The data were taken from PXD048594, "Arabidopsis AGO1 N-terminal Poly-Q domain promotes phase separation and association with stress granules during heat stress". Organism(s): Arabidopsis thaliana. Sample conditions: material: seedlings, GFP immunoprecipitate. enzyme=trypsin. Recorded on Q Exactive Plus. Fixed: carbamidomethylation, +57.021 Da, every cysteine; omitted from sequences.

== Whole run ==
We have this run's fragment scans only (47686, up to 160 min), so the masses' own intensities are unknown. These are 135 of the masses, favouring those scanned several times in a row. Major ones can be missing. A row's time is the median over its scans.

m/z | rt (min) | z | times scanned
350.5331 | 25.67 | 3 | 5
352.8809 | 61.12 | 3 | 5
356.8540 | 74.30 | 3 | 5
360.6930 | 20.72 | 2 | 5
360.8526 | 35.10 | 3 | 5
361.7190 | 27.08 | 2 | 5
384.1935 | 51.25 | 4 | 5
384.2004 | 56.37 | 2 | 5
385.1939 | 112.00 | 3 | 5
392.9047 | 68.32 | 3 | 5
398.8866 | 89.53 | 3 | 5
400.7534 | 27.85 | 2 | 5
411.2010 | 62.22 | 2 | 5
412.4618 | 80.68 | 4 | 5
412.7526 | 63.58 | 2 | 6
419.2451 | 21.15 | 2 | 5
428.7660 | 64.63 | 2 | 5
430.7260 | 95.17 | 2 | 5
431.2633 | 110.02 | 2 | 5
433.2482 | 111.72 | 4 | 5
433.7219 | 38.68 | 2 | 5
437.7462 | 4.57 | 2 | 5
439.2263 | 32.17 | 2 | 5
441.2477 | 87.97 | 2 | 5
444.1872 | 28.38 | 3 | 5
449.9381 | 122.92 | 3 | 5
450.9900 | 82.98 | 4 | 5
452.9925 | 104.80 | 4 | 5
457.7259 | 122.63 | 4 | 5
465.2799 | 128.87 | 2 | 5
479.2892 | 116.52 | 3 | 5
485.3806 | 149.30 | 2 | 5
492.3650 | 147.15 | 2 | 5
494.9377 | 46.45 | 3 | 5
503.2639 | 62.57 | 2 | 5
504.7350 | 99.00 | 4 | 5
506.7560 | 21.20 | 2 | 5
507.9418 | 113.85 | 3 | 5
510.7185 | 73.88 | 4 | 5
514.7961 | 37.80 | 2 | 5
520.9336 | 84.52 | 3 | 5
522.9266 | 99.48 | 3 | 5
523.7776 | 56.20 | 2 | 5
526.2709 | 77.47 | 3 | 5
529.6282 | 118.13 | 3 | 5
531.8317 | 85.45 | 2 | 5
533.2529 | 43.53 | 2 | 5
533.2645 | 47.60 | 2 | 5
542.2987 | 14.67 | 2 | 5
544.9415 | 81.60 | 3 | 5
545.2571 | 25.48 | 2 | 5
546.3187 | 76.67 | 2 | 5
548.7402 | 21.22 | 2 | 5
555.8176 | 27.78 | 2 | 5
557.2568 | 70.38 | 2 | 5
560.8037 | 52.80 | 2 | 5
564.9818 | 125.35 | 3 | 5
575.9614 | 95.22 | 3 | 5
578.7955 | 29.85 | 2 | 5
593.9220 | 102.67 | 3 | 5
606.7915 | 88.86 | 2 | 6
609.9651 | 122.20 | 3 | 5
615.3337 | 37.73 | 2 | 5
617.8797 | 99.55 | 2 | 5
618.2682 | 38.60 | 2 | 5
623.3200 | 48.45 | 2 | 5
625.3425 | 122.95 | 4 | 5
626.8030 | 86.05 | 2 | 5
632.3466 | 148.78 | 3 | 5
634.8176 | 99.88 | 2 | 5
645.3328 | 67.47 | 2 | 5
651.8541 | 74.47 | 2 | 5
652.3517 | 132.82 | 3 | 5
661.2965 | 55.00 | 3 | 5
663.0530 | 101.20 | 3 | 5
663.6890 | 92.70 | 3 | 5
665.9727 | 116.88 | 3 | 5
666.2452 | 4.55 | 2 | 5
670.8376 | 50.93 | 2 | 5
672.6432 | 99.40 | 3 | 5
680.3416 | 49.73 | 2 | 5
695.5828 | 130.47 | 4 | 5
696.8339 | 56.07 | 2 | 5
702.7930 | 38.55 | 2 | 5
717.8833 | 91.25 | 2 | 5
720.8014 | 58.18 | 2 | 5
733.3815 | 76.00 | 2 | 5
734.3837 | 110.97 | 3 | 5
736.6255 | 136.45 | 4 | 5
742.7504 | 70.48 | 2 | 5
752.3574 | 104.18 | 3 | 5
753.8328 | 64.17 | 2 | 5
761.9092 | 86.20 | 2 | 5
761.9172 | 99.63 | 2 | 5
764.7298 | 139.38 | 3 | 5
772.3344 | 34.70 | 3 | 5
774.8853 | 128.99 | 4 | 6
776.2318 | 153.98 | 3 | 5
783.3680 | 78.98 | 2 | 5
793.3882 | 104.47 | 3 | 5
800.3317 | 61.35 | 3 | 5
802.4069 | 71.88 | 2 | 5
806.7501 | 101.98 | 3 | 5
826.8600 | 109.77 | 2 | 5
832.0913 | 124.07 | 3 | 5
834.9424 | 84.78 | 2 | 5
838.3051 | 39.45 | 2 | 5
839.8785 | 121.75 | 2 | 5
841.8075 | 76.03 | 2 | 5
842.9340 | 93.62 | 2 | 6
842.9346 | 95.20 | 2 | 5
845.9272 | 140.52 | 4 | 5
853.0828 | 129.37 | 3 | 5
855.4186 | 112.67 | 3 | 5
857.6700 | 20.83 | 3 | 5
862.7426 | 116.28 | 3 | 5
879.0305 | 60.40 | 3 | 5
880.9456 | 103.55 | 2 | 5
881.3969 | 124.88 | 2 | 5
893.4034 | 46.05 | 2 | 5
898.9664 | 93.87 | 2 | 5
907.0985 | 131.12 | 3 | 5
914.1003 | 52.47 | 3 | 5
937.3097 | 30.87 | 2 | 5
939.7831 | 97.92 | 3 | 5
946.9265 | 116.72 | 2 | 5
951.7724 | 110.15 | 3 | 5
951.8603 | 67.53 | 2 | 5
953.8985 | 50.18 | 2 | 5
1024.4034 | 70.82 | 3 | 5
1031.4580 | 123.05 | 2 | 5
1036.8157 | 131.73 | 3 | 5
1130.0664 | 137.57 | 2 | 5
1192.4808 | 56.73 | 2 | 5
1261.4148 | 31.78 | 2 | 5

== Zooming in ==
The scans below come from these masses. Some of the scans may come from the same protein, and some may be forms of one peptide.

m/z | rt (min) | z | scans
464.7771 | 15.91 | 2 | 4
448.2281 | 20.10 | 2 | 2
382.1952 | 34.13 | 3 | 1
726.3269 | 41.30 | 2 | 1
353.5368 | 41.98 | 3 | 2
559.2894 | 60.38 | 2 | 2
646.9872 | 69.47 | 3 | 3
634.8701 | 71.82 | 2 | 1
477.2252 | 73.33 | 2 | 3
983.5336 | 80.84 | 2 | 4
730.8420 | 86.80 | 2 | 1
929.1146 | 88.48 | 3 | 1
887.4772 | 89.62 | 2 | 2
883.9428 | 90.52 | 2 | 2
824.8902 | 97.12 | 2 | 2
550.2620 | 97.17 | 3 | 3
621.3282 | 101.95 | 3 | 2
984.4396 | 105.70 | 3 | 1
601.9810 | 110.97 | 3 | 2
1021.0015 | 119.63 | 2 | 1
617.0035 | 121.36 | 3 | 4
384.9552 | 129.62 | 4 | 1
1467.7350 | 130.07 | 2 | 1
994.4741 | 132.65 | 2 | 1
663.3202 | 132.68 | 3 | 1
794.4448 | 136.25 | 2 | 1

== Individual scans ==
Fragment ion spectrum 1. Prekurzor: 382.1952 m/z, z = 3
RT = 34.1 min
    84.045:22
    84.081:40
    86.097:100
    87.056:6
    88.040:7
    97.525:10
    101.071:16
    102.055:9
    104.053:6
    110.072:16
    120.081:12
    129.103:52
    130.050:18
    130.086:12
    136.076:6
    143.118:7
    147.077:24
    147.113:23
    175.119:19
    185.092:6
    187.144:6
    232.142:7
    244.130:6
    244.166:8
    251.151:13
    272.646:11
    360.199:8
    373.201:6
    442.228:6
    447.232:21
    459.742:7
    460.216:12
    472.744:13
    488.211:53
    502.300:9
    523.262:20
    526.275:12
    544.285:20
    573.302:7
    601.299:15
Call: DRSELPSQGR
Certainty: 0.99
Fragment ions: 175.119 -> y1, 232.142 -> y2, 360.199 -> y3, 447.232 -> y4, 544.285 -> y5, 272.646 -> y5^2, 488.211 -> b4, 601.299 -> b5, 526.275 -> y5-18, 88.040 -> a1, 460.216 -> a4, 573.302 -> a5, 185.092 -> internal-PS, 84.045 -> immonium E-18, 86.097 -> immonium L/I, 101.071 -> immonium Q, 102.055 -> immonium E

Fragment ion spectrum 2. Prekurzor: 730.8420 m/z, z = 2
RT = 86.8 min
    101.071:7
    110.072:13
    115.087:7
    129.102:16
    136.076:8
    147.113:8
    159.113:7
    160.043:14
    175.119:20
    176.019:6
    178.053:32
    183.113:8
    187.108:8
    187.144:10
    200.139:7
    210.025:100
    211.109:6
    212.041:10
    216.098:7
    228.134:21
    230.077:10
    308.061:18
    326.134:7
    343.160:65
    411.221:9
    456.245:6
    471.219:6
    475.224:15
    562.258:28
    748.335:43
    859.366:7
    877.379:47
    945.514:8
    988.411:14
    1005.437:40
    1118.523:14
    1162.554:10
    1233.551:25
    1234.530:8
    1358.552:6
Call: LNDLQEWSGQDR
Certainty: 0.99
Fragment ions: 175.119 -> y1, 475.224 -> y4, 562.258 -> y5, 748.335 -> y6, 877.379 -> y7, 1005.437 -> y8, 1118.523 -> y9, 1233.551 -> y10, 228.134 -> b2, 343.160 -> b3, 456.245 -> b4, 859.366 -> y7-18, 988.411 -> y8-17, 211.109 -> b2-17, 326.134 -> b3-17, 200.139 -> a2, 230.077 -> internal-ND, 471.219 -> internal-NDLQ, 101.071 -> immonium Q

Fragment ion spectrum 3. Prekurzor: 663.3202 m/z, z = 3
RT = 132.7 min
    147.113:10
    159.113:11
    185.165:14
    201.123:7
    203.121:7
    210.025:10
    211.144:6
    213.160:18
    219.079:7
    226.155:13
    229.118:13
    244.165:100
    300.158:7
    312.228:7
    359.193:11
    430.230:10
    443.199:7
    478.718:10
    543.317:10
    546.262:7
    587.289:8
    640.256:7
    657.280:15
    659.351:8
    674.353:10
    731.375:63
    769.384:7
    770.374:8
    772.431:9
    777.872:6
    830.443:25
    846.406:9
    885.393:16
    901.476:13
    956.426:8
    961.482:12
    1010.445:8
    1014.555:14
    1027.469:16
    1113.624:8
Call: VENQDAIDAAMVGMLADPK
Certainty: 0.99
Fragment ions: 147.113 -> y1, 244.165 -> y2, 359.193 -> y3, 430.230 -> y4, 543.317 -> y5, 674.353 -> y6, 731.375 -> y7, 830.443 -> y8, 961.482 -> y9, 229.118 -> b2, 657.280 -> b6, 770.374 -> b7, 885.393 -> b8, 956.426 -> b9, 1027.469 -> b10, 226.155 -> y2-18, 640.256 -> b6-17, 1010.445 -> b10-17, 201.123 -> a2

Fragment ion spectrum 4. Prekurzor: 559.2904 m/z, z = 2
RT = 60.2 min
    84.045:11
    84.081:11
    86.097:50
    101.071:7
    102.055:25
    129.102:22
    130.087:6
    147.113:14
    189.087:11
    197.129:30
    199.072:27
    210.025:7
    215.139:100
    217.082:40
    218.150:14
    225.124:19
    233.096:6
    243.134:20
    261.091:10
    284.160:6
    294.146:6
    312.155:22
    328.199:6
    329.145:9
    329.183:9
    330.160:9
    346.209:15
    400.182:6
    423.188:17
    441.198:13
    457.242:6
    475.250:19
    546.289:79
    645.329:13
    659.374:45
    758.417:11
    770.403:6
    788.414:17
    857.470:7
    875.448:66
Call: ELSEIAEQAK
Certainty: 0.99
Fragment ions: 147.113 -> y1, 218.150 -> y2, 346.209 -> y3, 475.250 -> y4, 546.289 -> y5, 659.374 -> y6, 788.414 -> y7, 875.448 -> y8, 243.134 -> b2, 129.102 -> y1-18, 130.087 -> y1-17, 328.199 -> y3-18, 329.183 -> y3-17, 457.242 -> y4-18, 770.403 -> y7-18, 225.124 -> b2-18, 312.155 -> b3-18, 441.198 -> b4-18, 102.055 -> a1, 215.139 -> a2, 189.087 -> internal-SE-28, 199.072 -> internal-SE-18, 217.082 -> internal-SE, 329.145 -> internal-AEQ, 400.182 -> internal-AEQA, 84.045 -> immonium E-18, 84.081 -> immonium K-17, 86.097 -> immonium L/I, 101.071 -> immonium Q

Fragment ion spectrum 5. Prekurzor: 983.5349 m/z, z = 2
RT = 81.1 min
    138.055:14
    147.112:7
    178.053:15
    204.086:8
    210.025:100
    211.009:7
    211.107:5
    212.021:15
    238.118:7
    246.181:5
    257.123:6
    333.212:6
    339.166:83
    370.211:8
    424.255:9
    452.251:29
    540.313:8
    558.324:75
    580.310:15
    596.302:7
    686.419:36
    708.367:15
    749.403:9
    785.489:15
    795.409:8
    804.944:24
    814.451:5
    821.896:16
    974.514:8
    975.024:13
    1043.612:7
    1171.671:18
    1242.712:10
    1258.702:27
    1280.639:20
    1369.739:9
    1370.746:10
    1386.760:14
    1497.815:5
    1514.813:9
Call: no reliable match

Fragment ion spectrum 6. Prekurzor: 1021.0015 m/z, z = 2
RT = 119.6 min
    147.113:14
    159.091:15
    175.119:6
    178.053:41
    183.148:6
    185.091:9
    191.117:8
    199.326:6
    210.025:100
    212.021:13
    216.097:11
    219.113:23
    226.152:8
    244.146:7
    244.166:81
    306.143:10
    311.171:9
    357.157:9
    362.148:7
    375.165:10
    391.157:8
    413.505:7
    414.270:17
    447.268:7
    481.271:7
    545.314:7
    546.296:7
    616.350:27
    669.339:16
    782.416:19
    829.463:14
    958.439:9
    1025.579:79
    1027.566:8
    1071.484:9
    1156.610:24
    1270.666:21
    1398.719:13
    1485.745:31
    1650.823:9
Call: FASSYSQNMPVNVAMGIPK
Certainty: 0.99
Fragment ions: 147.113 -> y1, 244.166 -> y2, 414.270 -> y4, 545.314 -> y5, 616.350 -> y6, 829.463 -> y8, 1025.579 -> y10, 1156.610 -> y11, 1270.666 -> y12, 1398.719 -> y13, 1485.745 -> y14, 219.113 -> b2, 306.143 -> b3, 375.165 -> b4-18, 191.117 -> a2, 216.097 -> internal-SQ, 311.171 -> internal-PVN

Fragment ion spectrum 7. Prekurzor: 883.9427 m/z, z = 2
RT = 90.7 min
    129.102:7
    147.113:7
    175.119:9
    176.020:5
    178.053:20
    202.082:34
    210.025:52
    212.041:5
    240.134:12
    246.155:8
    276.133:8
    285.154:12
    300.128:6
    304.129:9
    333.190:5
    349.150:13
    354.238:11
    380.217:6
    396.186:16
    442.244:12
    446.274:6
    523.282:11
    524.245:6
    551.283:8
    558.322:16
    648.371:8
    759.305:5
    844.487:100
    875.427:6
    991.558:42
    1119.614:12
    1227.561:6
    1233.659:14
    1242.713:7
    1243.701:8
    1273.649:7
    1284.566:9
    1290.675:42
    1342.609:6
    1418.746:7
Call: SNFQGNQFPVTTTVAR
Certainty: 0.99
Fragment ions: 175.119 -> y1, 246.155 -> y2, 446.274 -> y4, 648.371 -> y6, 844.487 -> y8, 991.558 -> y9, 1119.614 -> y10, 1233.659 -> y11, 1290.675 -> y12, 1418.746 -> y13, 202.082 -> b2, 349.150 -> b3, 1273.649 -> y12-17, 759.305 -> b7-17, 875.427 -> p-17^2, 276.133 -> internal-FQ, 300.128 -> internal-QGN

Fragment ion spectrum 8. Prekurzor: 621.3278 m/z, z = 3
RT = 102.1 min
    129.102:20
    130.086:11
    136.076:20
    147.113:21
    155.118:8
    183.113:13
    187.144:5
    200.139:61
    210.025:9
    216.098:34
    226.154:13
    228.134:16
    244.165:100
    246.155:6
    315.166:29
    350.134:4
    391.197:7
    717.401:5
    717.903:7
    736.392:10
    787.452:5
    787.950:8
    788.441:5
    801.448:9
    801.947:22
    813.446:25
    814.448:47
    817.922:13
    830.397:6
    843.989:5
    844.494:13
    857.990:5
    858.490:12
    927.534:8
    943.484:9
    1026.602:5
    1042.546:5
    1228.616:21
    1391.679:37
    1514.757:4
Call: NLYGEVIGTRTEAVDPK
Certainty: 0.90
Fragment ions: 147.113 -> y1, 244.165 -> y2, 736.392 -> y14^2, 817.922 -> y15^2, 228.134 -> b2, 391.197 -> b3, 129.102 -> y1-18, 130.086 -> y1-17, 226.154 -> y2-18, 200.139 -> a2, 350.134 -> internal-YGE, 136.076 -> immonium Y

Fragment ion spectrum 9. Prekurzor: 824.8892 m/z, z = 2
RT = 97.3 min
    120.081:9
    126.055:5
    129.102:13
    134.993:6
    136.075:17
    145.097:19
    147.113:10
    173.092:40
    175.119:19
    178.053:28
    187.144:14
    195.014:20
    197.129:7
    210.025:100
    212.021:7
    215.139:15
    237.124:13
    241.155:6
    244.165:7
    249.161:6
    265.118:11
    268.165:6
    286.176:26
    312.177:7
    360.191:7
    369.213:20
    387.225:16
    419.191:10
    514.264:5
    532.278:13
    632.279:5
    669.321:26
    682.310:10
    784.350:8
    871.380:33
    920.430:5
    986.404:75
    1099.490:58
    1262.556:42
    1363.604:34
Call: TALTYIDSDGNWHR
Certainty: 0.99
Fragment ions: 175.119 -> y1, 312.177 -> y2, 669.321 -> y5, 784.350 -> y6, 871.380 -> y7, 986.404 -> y8, 1099.490 -> y9, 1262.556 -> y10, 1363.604 -> y11, 682.310 -> y11^2, 173.092 -> b2, 286.176 -> b3, 387.225 -> b4, 268.165 -> b3-18, 369.213 -> b4-18, 532.278 -> b5-18, 145.097 -> a2, 187.144 -> internal-LT-28, 197.129 -> internal-LT-18, 215.139 -> internal-LT, 237.124 -> internal-TY-28, 265.118 -> internal-TY, 136.075 -> immonium Y

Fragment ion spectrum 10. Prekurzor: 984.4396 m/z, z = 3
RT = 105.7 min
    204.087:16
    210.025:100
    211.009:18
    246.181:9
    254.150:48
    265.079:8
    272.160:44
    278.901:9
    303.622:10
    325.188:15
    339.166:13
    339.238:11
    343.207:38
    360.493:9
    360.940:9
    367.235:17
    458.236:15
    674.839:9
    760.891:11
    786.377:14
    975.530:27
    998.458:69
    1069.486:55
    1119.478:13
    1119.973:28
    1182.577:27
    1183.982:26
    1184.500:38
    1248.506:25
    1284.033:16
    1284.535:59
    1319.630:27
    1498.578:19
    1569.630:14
Call: ALSIAEEDDEEDDTVHLAPDNVDDAPR
Certainty: 0.90
Fragment ions: 343.207 -> y3, 458.236 -> y4, 786.377 -> y7, 998.458 -> y9, 1069.486 -> y10, 1182.577 -> y11, 1319.630 -> y12, 1119.478 -> y20^2, 1183.982 -> y21^2, 1248.506 -> y22^2, 1284.033 -> y23^2, 272.160 -> b3, 254.150 -> b3-18, 367.235 -> b4-18, 1184.500 -> b11-18, 1119.973 -> y20^2 M+1

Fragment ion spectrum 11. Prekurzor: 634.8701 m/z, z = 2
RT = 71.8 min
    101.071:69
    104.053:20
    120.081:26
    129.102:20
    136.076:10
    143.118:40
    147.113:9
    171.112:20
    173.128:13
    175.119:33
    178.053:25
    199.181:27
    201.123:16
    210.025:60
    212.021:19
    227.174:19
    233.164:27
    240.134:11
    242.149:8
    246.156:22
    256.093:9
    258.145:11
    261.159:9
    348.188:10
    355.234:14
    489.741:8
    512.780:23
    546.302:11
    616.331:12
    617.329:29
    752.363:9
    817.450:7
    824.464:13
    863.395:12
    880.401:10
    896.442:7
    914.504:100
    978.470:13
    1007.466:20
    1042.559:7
Call: ILQPSIATQAAR
Certainty: 0.99
Fragment ions: 175.119 -> y1, 246.156 -> y2, 546.302 -> y5, 617.329 -> y6, 817.450 -> y8, 914.504 -> y9, 1042.559 -> y10, 227.174 -> b2, 355.234 -> b3, 512.780 -> y10-18^2, 199.181 -> a2, 101.071 -> immonium Q

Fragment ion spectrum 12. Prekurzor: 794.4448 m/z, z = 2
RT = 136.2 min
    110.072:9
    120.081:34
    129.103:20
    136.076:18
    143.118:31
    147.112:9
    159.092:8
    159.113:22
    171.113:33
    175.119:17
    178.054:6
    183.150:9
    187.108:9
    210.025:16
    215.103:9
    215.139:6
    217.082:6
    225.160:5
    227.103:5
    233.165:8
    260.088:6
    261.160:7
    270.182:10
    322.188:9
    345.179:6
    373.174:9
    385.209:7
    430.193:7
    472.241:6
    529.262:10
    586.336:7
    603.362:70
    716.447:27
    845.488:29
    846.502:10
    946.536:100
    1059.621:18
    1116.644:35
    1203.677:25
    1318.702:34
Call: GLVDSGITEIPALFR
Certainty: 0.99
Fragment ions: 175.119 -> y1, 322.188 -> y2, 603.362 -> y5, 716.447 -> y6, 845.488 -> y7, 946.536 -> y8, 1059.621 -> y9, 1116.644 -> y10, 1203.677 -> y11, 1318.702 -> y12, 171.113 -> b2, 270.182 -> b3, 385.209 -> b4, 472.241 -> b5, 529.262 -> b6, 586.336 -> y5-17, 143.118 -> a2, 187.108 -> internal-VD-28, 215.103 -> internal-VD, 215.139 -> internal-IT, 233.165 -> internal-LF-28, 260.088 -> internal-DSG, 261.160 -> internal-LF, 373.174 -> internal-DSGI, 120.081 -> immonium F

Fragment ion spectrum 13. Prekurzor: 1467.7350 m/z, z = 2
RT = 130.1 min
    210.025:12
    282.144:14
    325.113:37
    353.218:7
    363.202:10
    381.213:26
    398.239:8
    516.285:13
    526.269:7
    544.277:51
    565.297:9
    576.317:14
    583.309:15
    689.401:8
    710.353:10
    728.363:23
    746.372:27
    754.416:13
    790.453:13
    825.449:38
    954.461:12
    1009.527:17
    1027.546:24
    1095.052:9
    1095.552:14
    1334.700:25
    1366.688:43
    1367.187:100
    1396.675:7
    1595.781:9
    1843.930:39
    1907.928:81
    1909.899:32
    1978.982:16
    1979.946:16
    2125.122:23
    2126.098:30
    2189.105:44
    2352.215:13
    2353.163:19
Call: no peptide assigned

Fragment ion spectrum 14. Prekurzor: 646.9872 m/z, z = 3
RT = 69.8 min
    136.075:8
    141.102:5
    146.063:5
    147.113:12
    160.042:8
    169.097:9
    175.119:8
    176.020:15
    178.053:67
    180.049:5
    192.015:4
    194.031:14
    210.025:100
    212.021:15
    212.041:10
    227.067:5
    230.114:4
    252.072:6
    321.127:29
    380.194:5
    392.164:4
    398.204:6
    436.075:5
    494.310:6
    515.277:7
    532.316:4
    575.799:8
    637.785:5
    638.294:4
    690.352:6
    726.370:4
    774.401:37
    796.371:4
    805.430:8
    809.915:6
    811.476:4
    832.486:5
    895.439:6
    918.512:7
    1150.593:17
Call: [Acetyl]-MFAPATQPQQQHEQKK
Certainty: 0.90
Fragment ions: 147.113 -> y1, 532.316 -> y4, 1150.593 -> y9, 575.799 -> y9^2, 690.352 -> y11^2, 774.401 -> y13^2, 809.915 -> y14^2, 321.127 -> b2, 392.164 -> b3, 515.277 -> y4-17, 146.063 -> a1, 398.204 -> internal-PATQ

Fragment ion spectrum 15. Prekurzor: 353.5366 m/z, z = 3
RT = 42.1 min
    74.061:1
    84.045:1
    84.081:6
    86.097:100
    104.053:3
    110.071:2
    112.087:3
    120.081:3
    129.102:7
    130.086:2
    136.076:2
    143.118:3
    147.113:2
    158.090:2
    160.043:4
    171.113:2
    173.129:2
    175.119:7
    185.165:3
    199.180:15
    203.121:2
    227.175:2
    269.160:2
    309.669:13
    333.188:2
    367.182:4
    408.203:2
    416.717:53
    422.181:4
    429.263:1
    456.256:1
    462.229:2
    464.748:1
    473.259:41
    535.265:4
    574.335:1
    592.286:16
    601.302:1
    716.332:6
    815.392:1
Call: IIVDRETGR
Certainty: 0.99
Fragment ions: 175.119 -> y1, 333.188 -> y3, 462.229 -> y4, 309.669 -> y5^2, 367.182 -> y6^2, 416.717 -> y7^2, 473.259 -> y8^2, 227.175 -> b2, 158.090 -> y1-17, 601.302 -> y5-17, 716.332 -> y6-17, 408.203 -> y7-17^2, 464.748 -> y8-17^2, 199.180 -> a2, 74.061 -> immonium T, 84.045 -> immonium E-18, 86.097 -> immonium L/I, 112.087 -> immonium R-17

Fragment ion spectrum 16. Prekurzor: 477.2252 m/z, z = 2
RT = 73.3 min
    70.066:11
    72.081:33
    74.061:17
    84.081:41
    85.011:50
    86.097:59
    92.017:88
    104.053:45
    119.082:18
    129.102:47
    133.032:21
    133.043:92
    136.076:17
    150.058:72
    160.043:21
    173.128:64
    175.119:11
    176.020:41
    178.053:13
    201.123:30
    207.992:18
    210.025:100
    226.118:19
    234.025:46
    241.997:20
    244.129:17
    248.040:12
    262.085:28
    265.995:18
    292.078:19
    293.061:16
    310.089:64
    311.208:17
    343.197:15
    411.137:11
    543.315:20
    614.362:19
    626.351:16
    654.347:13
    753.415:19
Call: TCFETPAK
Certainty: 0.60
Fragment ions: 262.085 -> b2, 129.102 -> y1-18, 201.123 -> y2-17, 74.061 -> a1, 70.066 -> immonium P, 84.081 -> immonium K-17, 133.043 -> immonium C(cam)

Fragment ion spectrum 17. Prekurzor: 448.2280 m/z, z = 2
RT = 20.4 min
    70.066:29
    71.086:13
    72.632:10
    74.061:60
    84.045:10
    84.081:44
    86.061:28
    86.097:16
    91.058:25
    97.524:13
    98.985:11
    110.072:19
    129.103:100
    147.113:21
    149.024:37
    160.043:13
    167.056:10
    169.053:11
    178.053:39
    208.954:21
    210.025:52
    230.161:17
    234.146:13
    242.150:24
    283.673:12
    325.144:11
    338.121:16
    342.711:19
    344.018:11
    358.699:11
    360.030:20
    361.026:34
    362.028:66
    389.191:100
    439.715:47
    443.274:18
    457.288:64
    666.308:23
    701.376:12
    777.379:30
Call: no peptide assigned

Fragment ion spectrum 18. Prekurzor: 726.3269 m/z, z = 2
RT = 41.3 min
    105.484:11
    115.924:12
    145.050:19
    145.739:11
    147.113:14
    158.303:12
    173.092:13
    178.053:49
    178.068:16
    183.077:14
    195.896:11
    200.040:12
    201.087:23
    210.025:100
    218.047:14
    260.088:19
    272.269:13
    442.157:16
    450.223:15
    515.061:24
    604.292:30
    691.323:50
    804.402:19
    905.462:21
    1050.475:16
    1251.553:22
Call: EASDGSTLSPDSASK
Certainty: 0.90
Fragment ions: 147.113 -> y1, 604.292 -> y6, 691.323 -> y7, 804.402 -> y8, 905.462 -> y9, 1251.553 -> y13, 201.087 -> b2, 183.077 -> b2-18, 442.157 -> b5-18, 173.092 -> a2, 260.088 -> internal-SDG

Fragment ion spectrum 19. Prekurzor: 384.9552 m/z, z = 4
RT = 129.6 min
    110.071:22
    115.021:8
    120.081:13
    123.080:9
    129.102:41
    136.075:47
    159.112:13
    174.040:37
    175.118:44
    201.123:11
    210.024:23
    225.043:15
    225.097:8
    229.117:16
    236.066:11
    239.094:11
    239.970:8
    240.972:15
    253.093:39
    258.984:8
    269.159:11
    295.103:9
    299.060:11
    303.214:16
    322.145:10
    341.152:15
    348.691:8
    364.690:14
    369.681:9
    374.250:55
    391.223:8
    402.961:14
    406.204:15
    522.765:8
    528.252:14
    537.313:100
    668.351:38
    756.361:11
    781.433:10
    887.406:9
Call: IDHKFDLMYAKR
Certainty: 0.99
Fragment ions: 175.118 -> y1, 303.214 -> y2, 374.250 -> y3, 537.313 -> y4, 269.159 -> y4^2, 668.351 -> y5, 781.433 -> y6, 391.223 -> y6^2, 229.117 -> b2, 756.361 -> b6, 369.681 -> b6-18^2, 201.123 -> a2, 225.097 -> internal-DH-28, 253.093 -> internal-DH, 528.252 -> internal-DHKF, 110.071 -> immonium H, 120.081 -> immonium F, 136.075 -> immonium Y

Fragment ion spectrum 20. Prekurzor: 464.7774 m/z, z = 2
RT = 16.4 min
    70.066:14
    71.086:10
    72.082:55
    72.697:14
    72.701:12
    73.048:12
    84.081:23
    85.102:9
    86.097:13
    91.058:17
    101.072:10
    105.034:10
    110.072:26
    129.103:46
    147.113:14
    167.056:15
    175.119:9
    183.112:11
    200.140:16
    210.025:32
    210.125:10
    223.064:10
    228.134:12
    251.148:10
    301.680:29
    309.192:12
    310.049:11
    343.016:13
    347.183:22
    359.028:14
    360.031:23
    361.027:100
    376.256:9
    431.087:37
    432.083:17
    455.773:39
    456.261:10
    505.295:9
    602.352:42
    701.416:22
Call: QVVPEKTK
Certainty: 0.99
Fragment ions: 147.113 -> y1, 376.256 -> y3, 505.295 -> y4, 602.352 -> y5, 301.680 -> y5^2, 701.416 -> y6, 228.134 -> b2, 129.103 -> y1-18, 210.125 -> b2-18, 309.192 -> b3-18, 101.072 -> a1, 200.140 -> a2, 455.773 -> p-18^2, 456.261 -> p-17^2, 70.066 -> immonium P, 72.082 -> immonium V, 84.081 -> immonium K-17

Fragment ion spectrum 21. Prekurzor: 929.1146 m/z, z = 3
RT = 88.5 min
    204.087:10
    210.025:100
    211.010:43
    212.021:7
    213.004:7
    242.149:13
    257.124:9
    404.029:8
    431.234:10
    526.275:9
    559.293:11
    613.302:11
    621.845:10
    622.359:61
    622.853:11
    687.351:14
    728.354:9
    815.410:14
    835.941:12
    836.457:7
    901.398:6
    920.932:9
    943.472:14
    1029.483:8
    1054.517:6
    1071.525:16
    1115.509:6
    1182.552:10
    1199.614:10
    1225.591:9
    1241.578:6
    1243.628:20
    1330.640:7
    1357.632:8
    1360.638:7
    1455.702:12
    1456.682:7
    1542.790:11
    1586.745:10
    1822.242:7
Call: LQQQDMREPVMVMQQQQQQQQR
Certainty: 0.99
Fragment ions: 431.234 -> y3, 559.293 -> y4, 687.351 -> y5, 815.410 -> y6, 943.472 -> y7, 1071.525 -> y8, 242.149 -> b2, 1029.483 -> b8, 1225.591 -> b10, 1455.702 -> b12, 728.354 -> b12^2, 1586.745 -> b13, 1182.552 -> y9-17

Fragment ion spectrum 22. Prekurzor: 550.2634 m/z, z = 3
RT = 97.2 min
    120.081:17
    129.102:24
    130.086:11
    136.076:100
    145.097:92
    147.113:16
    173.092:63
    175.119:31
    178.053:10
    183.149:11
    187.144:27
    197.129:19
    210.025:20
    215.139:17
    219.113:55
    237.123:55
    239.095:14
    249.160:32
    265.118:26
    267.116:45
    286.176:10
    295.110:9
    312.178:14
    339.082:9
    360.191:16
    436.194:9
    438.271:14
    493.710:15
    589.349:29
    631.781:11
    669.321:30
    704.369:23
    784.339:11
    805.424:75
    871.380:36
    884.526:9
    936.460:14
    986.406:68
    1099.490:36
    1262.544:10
Same neutral mass as scan 9, at another charge and at about the same time. Recurring here: that scan's b3, y1, y2, y5, y7, y8, y9 and y10.
Call: TALTYIDSDGNWHR
Certainty: 0.99
Fragment ions: 175.119 -> y1, 312.178 -> y2, 669.321 -> y5, 871.380 -> y7, 436.194 -> y7^2, 986.406 -> y8, 493.710 -> y8^2, 1099.490 -> y9, 1262.544 -> y10, 631.781 -> y10^2, 173.092 -> b2, 286.176 -> b3, 145.097 -> a2, 187.144 -> internal-LT-28, 197.129 -> internal-LT-18, 215.139 -> internal-LT, 237.123 -> internal-TY-28, 265.118 -> internal-TY, 136.076 -> immonium Y

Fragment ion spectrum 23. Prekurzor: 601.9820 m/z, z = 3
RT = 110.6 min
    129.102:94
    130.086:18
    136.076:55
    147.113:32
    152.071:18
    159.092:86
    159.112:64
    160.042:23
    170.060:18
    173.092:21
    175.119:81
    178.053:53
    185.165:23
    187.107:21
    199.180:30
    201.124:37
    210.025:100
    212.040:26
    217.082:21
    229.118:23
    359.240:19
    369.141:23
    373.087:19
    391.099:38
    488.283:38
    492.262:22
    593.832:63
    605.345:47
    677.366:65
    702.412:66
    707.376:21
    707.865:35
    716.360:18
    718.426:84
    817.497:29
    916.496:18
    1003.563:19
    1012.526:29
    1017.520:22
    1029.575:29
Call: SVWQASKDEATLEAIR
Certainty: 0.90
Fragment ions: 175.119 -> y1, 359.240 -> y3, 488.283 -> y4, 702.412 -> y6, 1017.520 -> y9, 187.107 -> b2, 707.376 -> y13-18^2, 707.865 -> y13-17^2, 159.112 -> a2, 159.092 -> immonium W

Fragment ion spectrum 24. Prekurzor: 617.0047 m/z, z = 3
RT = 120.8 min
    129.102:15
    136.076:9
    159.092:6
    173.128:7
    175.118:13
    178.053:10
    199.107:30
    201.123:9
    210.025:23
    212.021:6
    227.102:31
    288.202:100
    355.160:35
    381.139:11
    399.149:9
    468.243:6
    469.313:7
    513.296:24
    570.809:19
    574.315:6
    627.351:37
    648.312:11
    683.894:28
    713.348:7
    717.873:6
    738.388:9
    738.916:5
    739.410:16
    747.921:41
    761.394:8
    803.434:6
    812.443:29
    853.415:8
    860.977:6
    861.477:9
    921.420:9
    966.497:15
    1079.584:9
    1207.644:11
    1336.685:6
Call: GAPEQILDLANARPDLR
Certainty: 0.99
Fragment ions: 175.118 -> y1, 288.202 -> y2, 513.296 -> y9^2, 570.809 -> y10^2, 627.351 -> y11^2, 683.894 -> y12^2, 747.921 -> y13^2, 812.443 -> y14^2, 860.977 -> y15^2, 574.315 -> y15^3, 355.160 -> b4, 738.916 -> y13-18^2, 739.410 -> y13-17^2, 803.434 -> y14-18^2, 199.107 -> internal-PE-28, 227.102 -> internal-PE, 468.243 -> internal-PEQI, 861.477 -> y15^2 M+1

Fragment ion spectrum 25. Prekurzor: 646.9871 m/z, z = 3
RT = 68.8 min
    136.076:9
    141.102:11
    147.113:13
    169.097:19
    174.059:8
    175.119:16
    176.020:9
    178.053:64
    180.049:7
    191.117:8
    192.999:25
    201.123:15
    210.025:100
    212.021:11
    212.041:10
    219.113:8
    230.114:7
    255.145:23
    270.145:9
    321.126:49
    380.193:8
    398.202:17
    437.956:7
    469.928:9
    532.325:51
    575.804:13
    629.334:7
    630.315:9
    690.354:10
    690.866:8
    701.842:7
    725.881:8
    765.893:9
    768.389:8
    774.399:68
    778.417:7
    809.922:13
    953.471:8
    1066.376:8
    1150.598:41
The same precursor as scan 14. Recurring here: scan 14's b2, y1, y9, y9^2, y11^2, y13^2 and y14^2.
Call: [Acetyl]-MFAPATQPQQQHEQKK
Certainty: 0.90
Fragment ions: 147.113 -> y1, 1150.598 -> y9, 575.804 -> y9^2, 690.354 -> y11^2, 725.881 -> y12^2, 774.399 -> y13^2, 809.922 -> y14^2, 174.059 -> b1, 321.126 -> b2, 765.893 -> y13-17^2, 270.145 -> internal-PAT, 398.202 -> internal-PATQ

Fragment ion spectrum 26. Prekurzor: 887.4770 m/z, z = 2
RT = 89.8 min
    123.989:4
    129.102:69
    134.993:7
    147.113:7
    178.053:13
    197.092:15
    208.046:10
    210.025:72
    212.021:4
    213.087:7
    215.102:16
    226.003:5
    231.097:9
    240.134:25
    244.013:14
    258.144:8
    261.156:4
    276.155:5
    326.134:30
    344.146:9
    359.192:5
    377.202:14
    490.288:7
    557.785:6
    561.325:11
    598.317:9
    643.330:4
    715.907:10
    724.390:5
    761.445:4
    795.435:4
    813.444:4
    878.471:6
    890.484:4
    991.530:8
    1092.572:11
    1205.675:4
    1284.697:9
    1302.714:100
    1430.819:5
Call: [Acetyl]-ATEKPITTETVALTEK
Certainty: 0.99
Fragment ions: 147.113 -> y1, 276.155 -> y2, 377.202 -> y3, 490.288 -> y4, 561.325 -> y5, 761.445 -> y7, 890.484 -> y8, 991.530 -> y9, 1092.572 -> y10, 1205.675 -> y11, 1302.714 -> y12, 1430.819 -> y13, 715.907 -> y13^2, 215.102 -> b2, 344.146 -> b3, 557.785 -> b10^2, 129.102 -> y1-18, 258.144 -> y2-18, 359.192 -> y3-18, 1284.697 -> y12-18, 197.092 -> b2-18, 326.134 -> b3-18, 598.317 -> b11-18^2, 878.471 -> p-18^2, 213.087 -> internal-TE-18, 231.097 -> internal-TE, 643.330 -> internal-PITTET

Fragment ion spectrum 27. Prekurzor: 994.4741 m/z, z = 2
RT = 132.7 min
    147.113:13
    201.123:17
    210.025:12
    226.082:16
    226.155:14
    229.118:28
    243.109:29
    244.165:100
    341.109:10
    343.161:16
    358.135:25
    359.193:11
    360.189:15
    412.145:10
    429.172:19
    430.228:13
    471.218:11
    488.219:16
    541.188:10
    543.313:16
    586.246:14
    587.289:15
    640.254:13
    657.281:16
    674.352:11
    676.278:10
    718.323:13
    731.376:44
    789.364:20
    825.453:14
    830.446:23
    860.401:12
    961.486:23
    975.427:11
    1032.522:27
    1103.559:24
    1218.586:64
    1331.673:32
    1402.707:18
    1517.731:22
Same neutral mass as scan 3, at another charge and at about the same time. The peaks in common include scan 3's y2, y3, y4, y5, y6, y7, y8 and y9.
Call: VENQDAIDAAMVGMLADPK
Certainty: 0.99
Fragment ions: 147.113 -> y1, 244.165 -> y2, 359.193 -> y3, 430.228 -> y4, 543.313 -> y5, 674.352 -> y6, 731.376 -> y7, 830.446 -> y8, 961.486 -> y9, 1032.522 -> y10, 1103.559 -> y11, 1218.586 -> y12, 1331.673 -> y13, 1402.707 -> y14, 1517.731 -> y15, 229.118 -> b2, 343.161 -> b3, 471.218 -> b4, 586.246 -> b5, 657.281 -> b6, 226.155 -> y2-18, 640.254 -> b6-17, 201.123 -> a2, 243.109 -> internal-NQ, 358.135 -> internal-NQD, 429.172 -> internal-NQDA

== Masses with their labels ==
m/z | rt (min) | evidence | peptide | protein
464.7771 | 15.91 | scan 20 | QVVPEKTK | AHA1 (or a close relative)
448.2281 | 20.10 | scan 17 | unassigned | -
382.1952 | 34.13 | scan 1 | DRSELPSQGR | At2g02160
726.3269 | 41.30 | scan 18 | EASDGSTLSPDSASK | TOR1
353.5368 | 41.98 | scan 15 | IIVDRETGR | RBG5
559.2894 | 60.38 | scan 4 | ELSEIAEQAK | AHA1 (or a close relative)
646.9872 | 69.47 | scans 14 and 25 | [Acetyl]-MFAPATQPQQQHEQKK | At2g02160
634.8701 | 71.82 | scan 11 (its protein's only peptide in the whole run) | ILQPSIATQAAR | KTI12 (rests on one peptide)
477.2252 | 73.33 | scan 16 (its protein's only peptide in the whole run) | TCFETPAK (uncertain) | Glycosyltransferase 61 catalytic domain-containing protein (A0A178W1V8), if the peptide is right (rests on one peptide)
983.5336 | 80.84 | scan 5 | unassigned | -
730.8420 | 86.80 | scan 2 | LNDLQEWSGQDR | PROC1
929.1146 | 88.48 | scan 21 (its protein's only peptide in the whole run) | LQQQDMREPVMVMQQQQQQQQR | hypothetical protein (A0A178U7T2) (rests on one peptide)
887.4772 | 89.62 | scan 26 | [Acetyl]-ATEKPITTETVALTEK | F8M12.11
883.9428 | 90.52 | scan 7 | SNFQGNQFPVTTTVAR | F8M12.11
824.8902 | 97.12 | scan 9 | TALTYIDSDGNWHR | AHA1
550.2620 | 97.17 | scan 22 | TALTYIDSDGNWHR | AHA1
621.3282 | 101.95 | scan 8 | NLYGEVIGTRTEAVDPK | LHCB4.2
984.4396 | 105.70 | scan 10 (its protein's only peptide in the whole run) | ALSIAEEDDEEDDTVHLAPDNVDDAPR | RRP44A (rests on one peptide)
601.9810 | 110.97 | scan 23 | SVWQASKDEATLEAIR | TOR1 (or a close relative)
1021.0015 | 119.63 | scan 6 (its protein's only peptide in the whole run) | FASSYSQNMPVNVAMGIPK | At5g39840 (rests on one peptide)
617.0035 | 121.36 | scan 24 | GAPEQILDLANARPDLR | AHA1
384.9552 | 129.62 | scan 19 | IDHKFDLMYAKR | TUBA2 (or a close relative)
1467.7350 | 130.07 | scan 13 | unassigned | -
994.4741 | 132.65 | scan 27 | VENQDAIDAAMVGMLADPK | AHA1 (or a close relative)
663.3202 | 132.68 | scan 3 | VENQDAIDAAMVGMLADPK | AHA1 (or a close relative)
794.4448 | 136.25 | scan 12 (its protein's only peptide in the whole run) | GLVDSGITEIPALFR | At1g03400 (rests on one peptide)

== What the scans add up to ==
- Scans 1, 14 and 25: 2 peptides of Zinc finger CCCH domain-containing protein 17 (At2g02160, Q9ZUM0). These scans cover residues 1-16 and 442-451 of its 669 residues.
- Scans 3, 4, 9, 20, 22, 24 and 27: 5 peptides of ATPase 1, plasma membrane-type (AHA1, P20649). These scans cover residues 368-386, 407-420, 424-440, 463-470 and 902-911 of its 949 residues. 3 of the peptides could also come from a close relative.
- Scans 7 and 26: 2 peptides of F8M12.11 protein (F8M12.11, O81618). These scans cover residues 2-17 and 113-128 of its 248 residues.
- Scans 18 and 23: 2 peptides of Microtubule-associated protein TORTIFOLIA1 (TOR1, Q9T041). These scans cover residues 362-376 and 671-686 of its 864 residues. 1 of the peptides could also come from a close relative.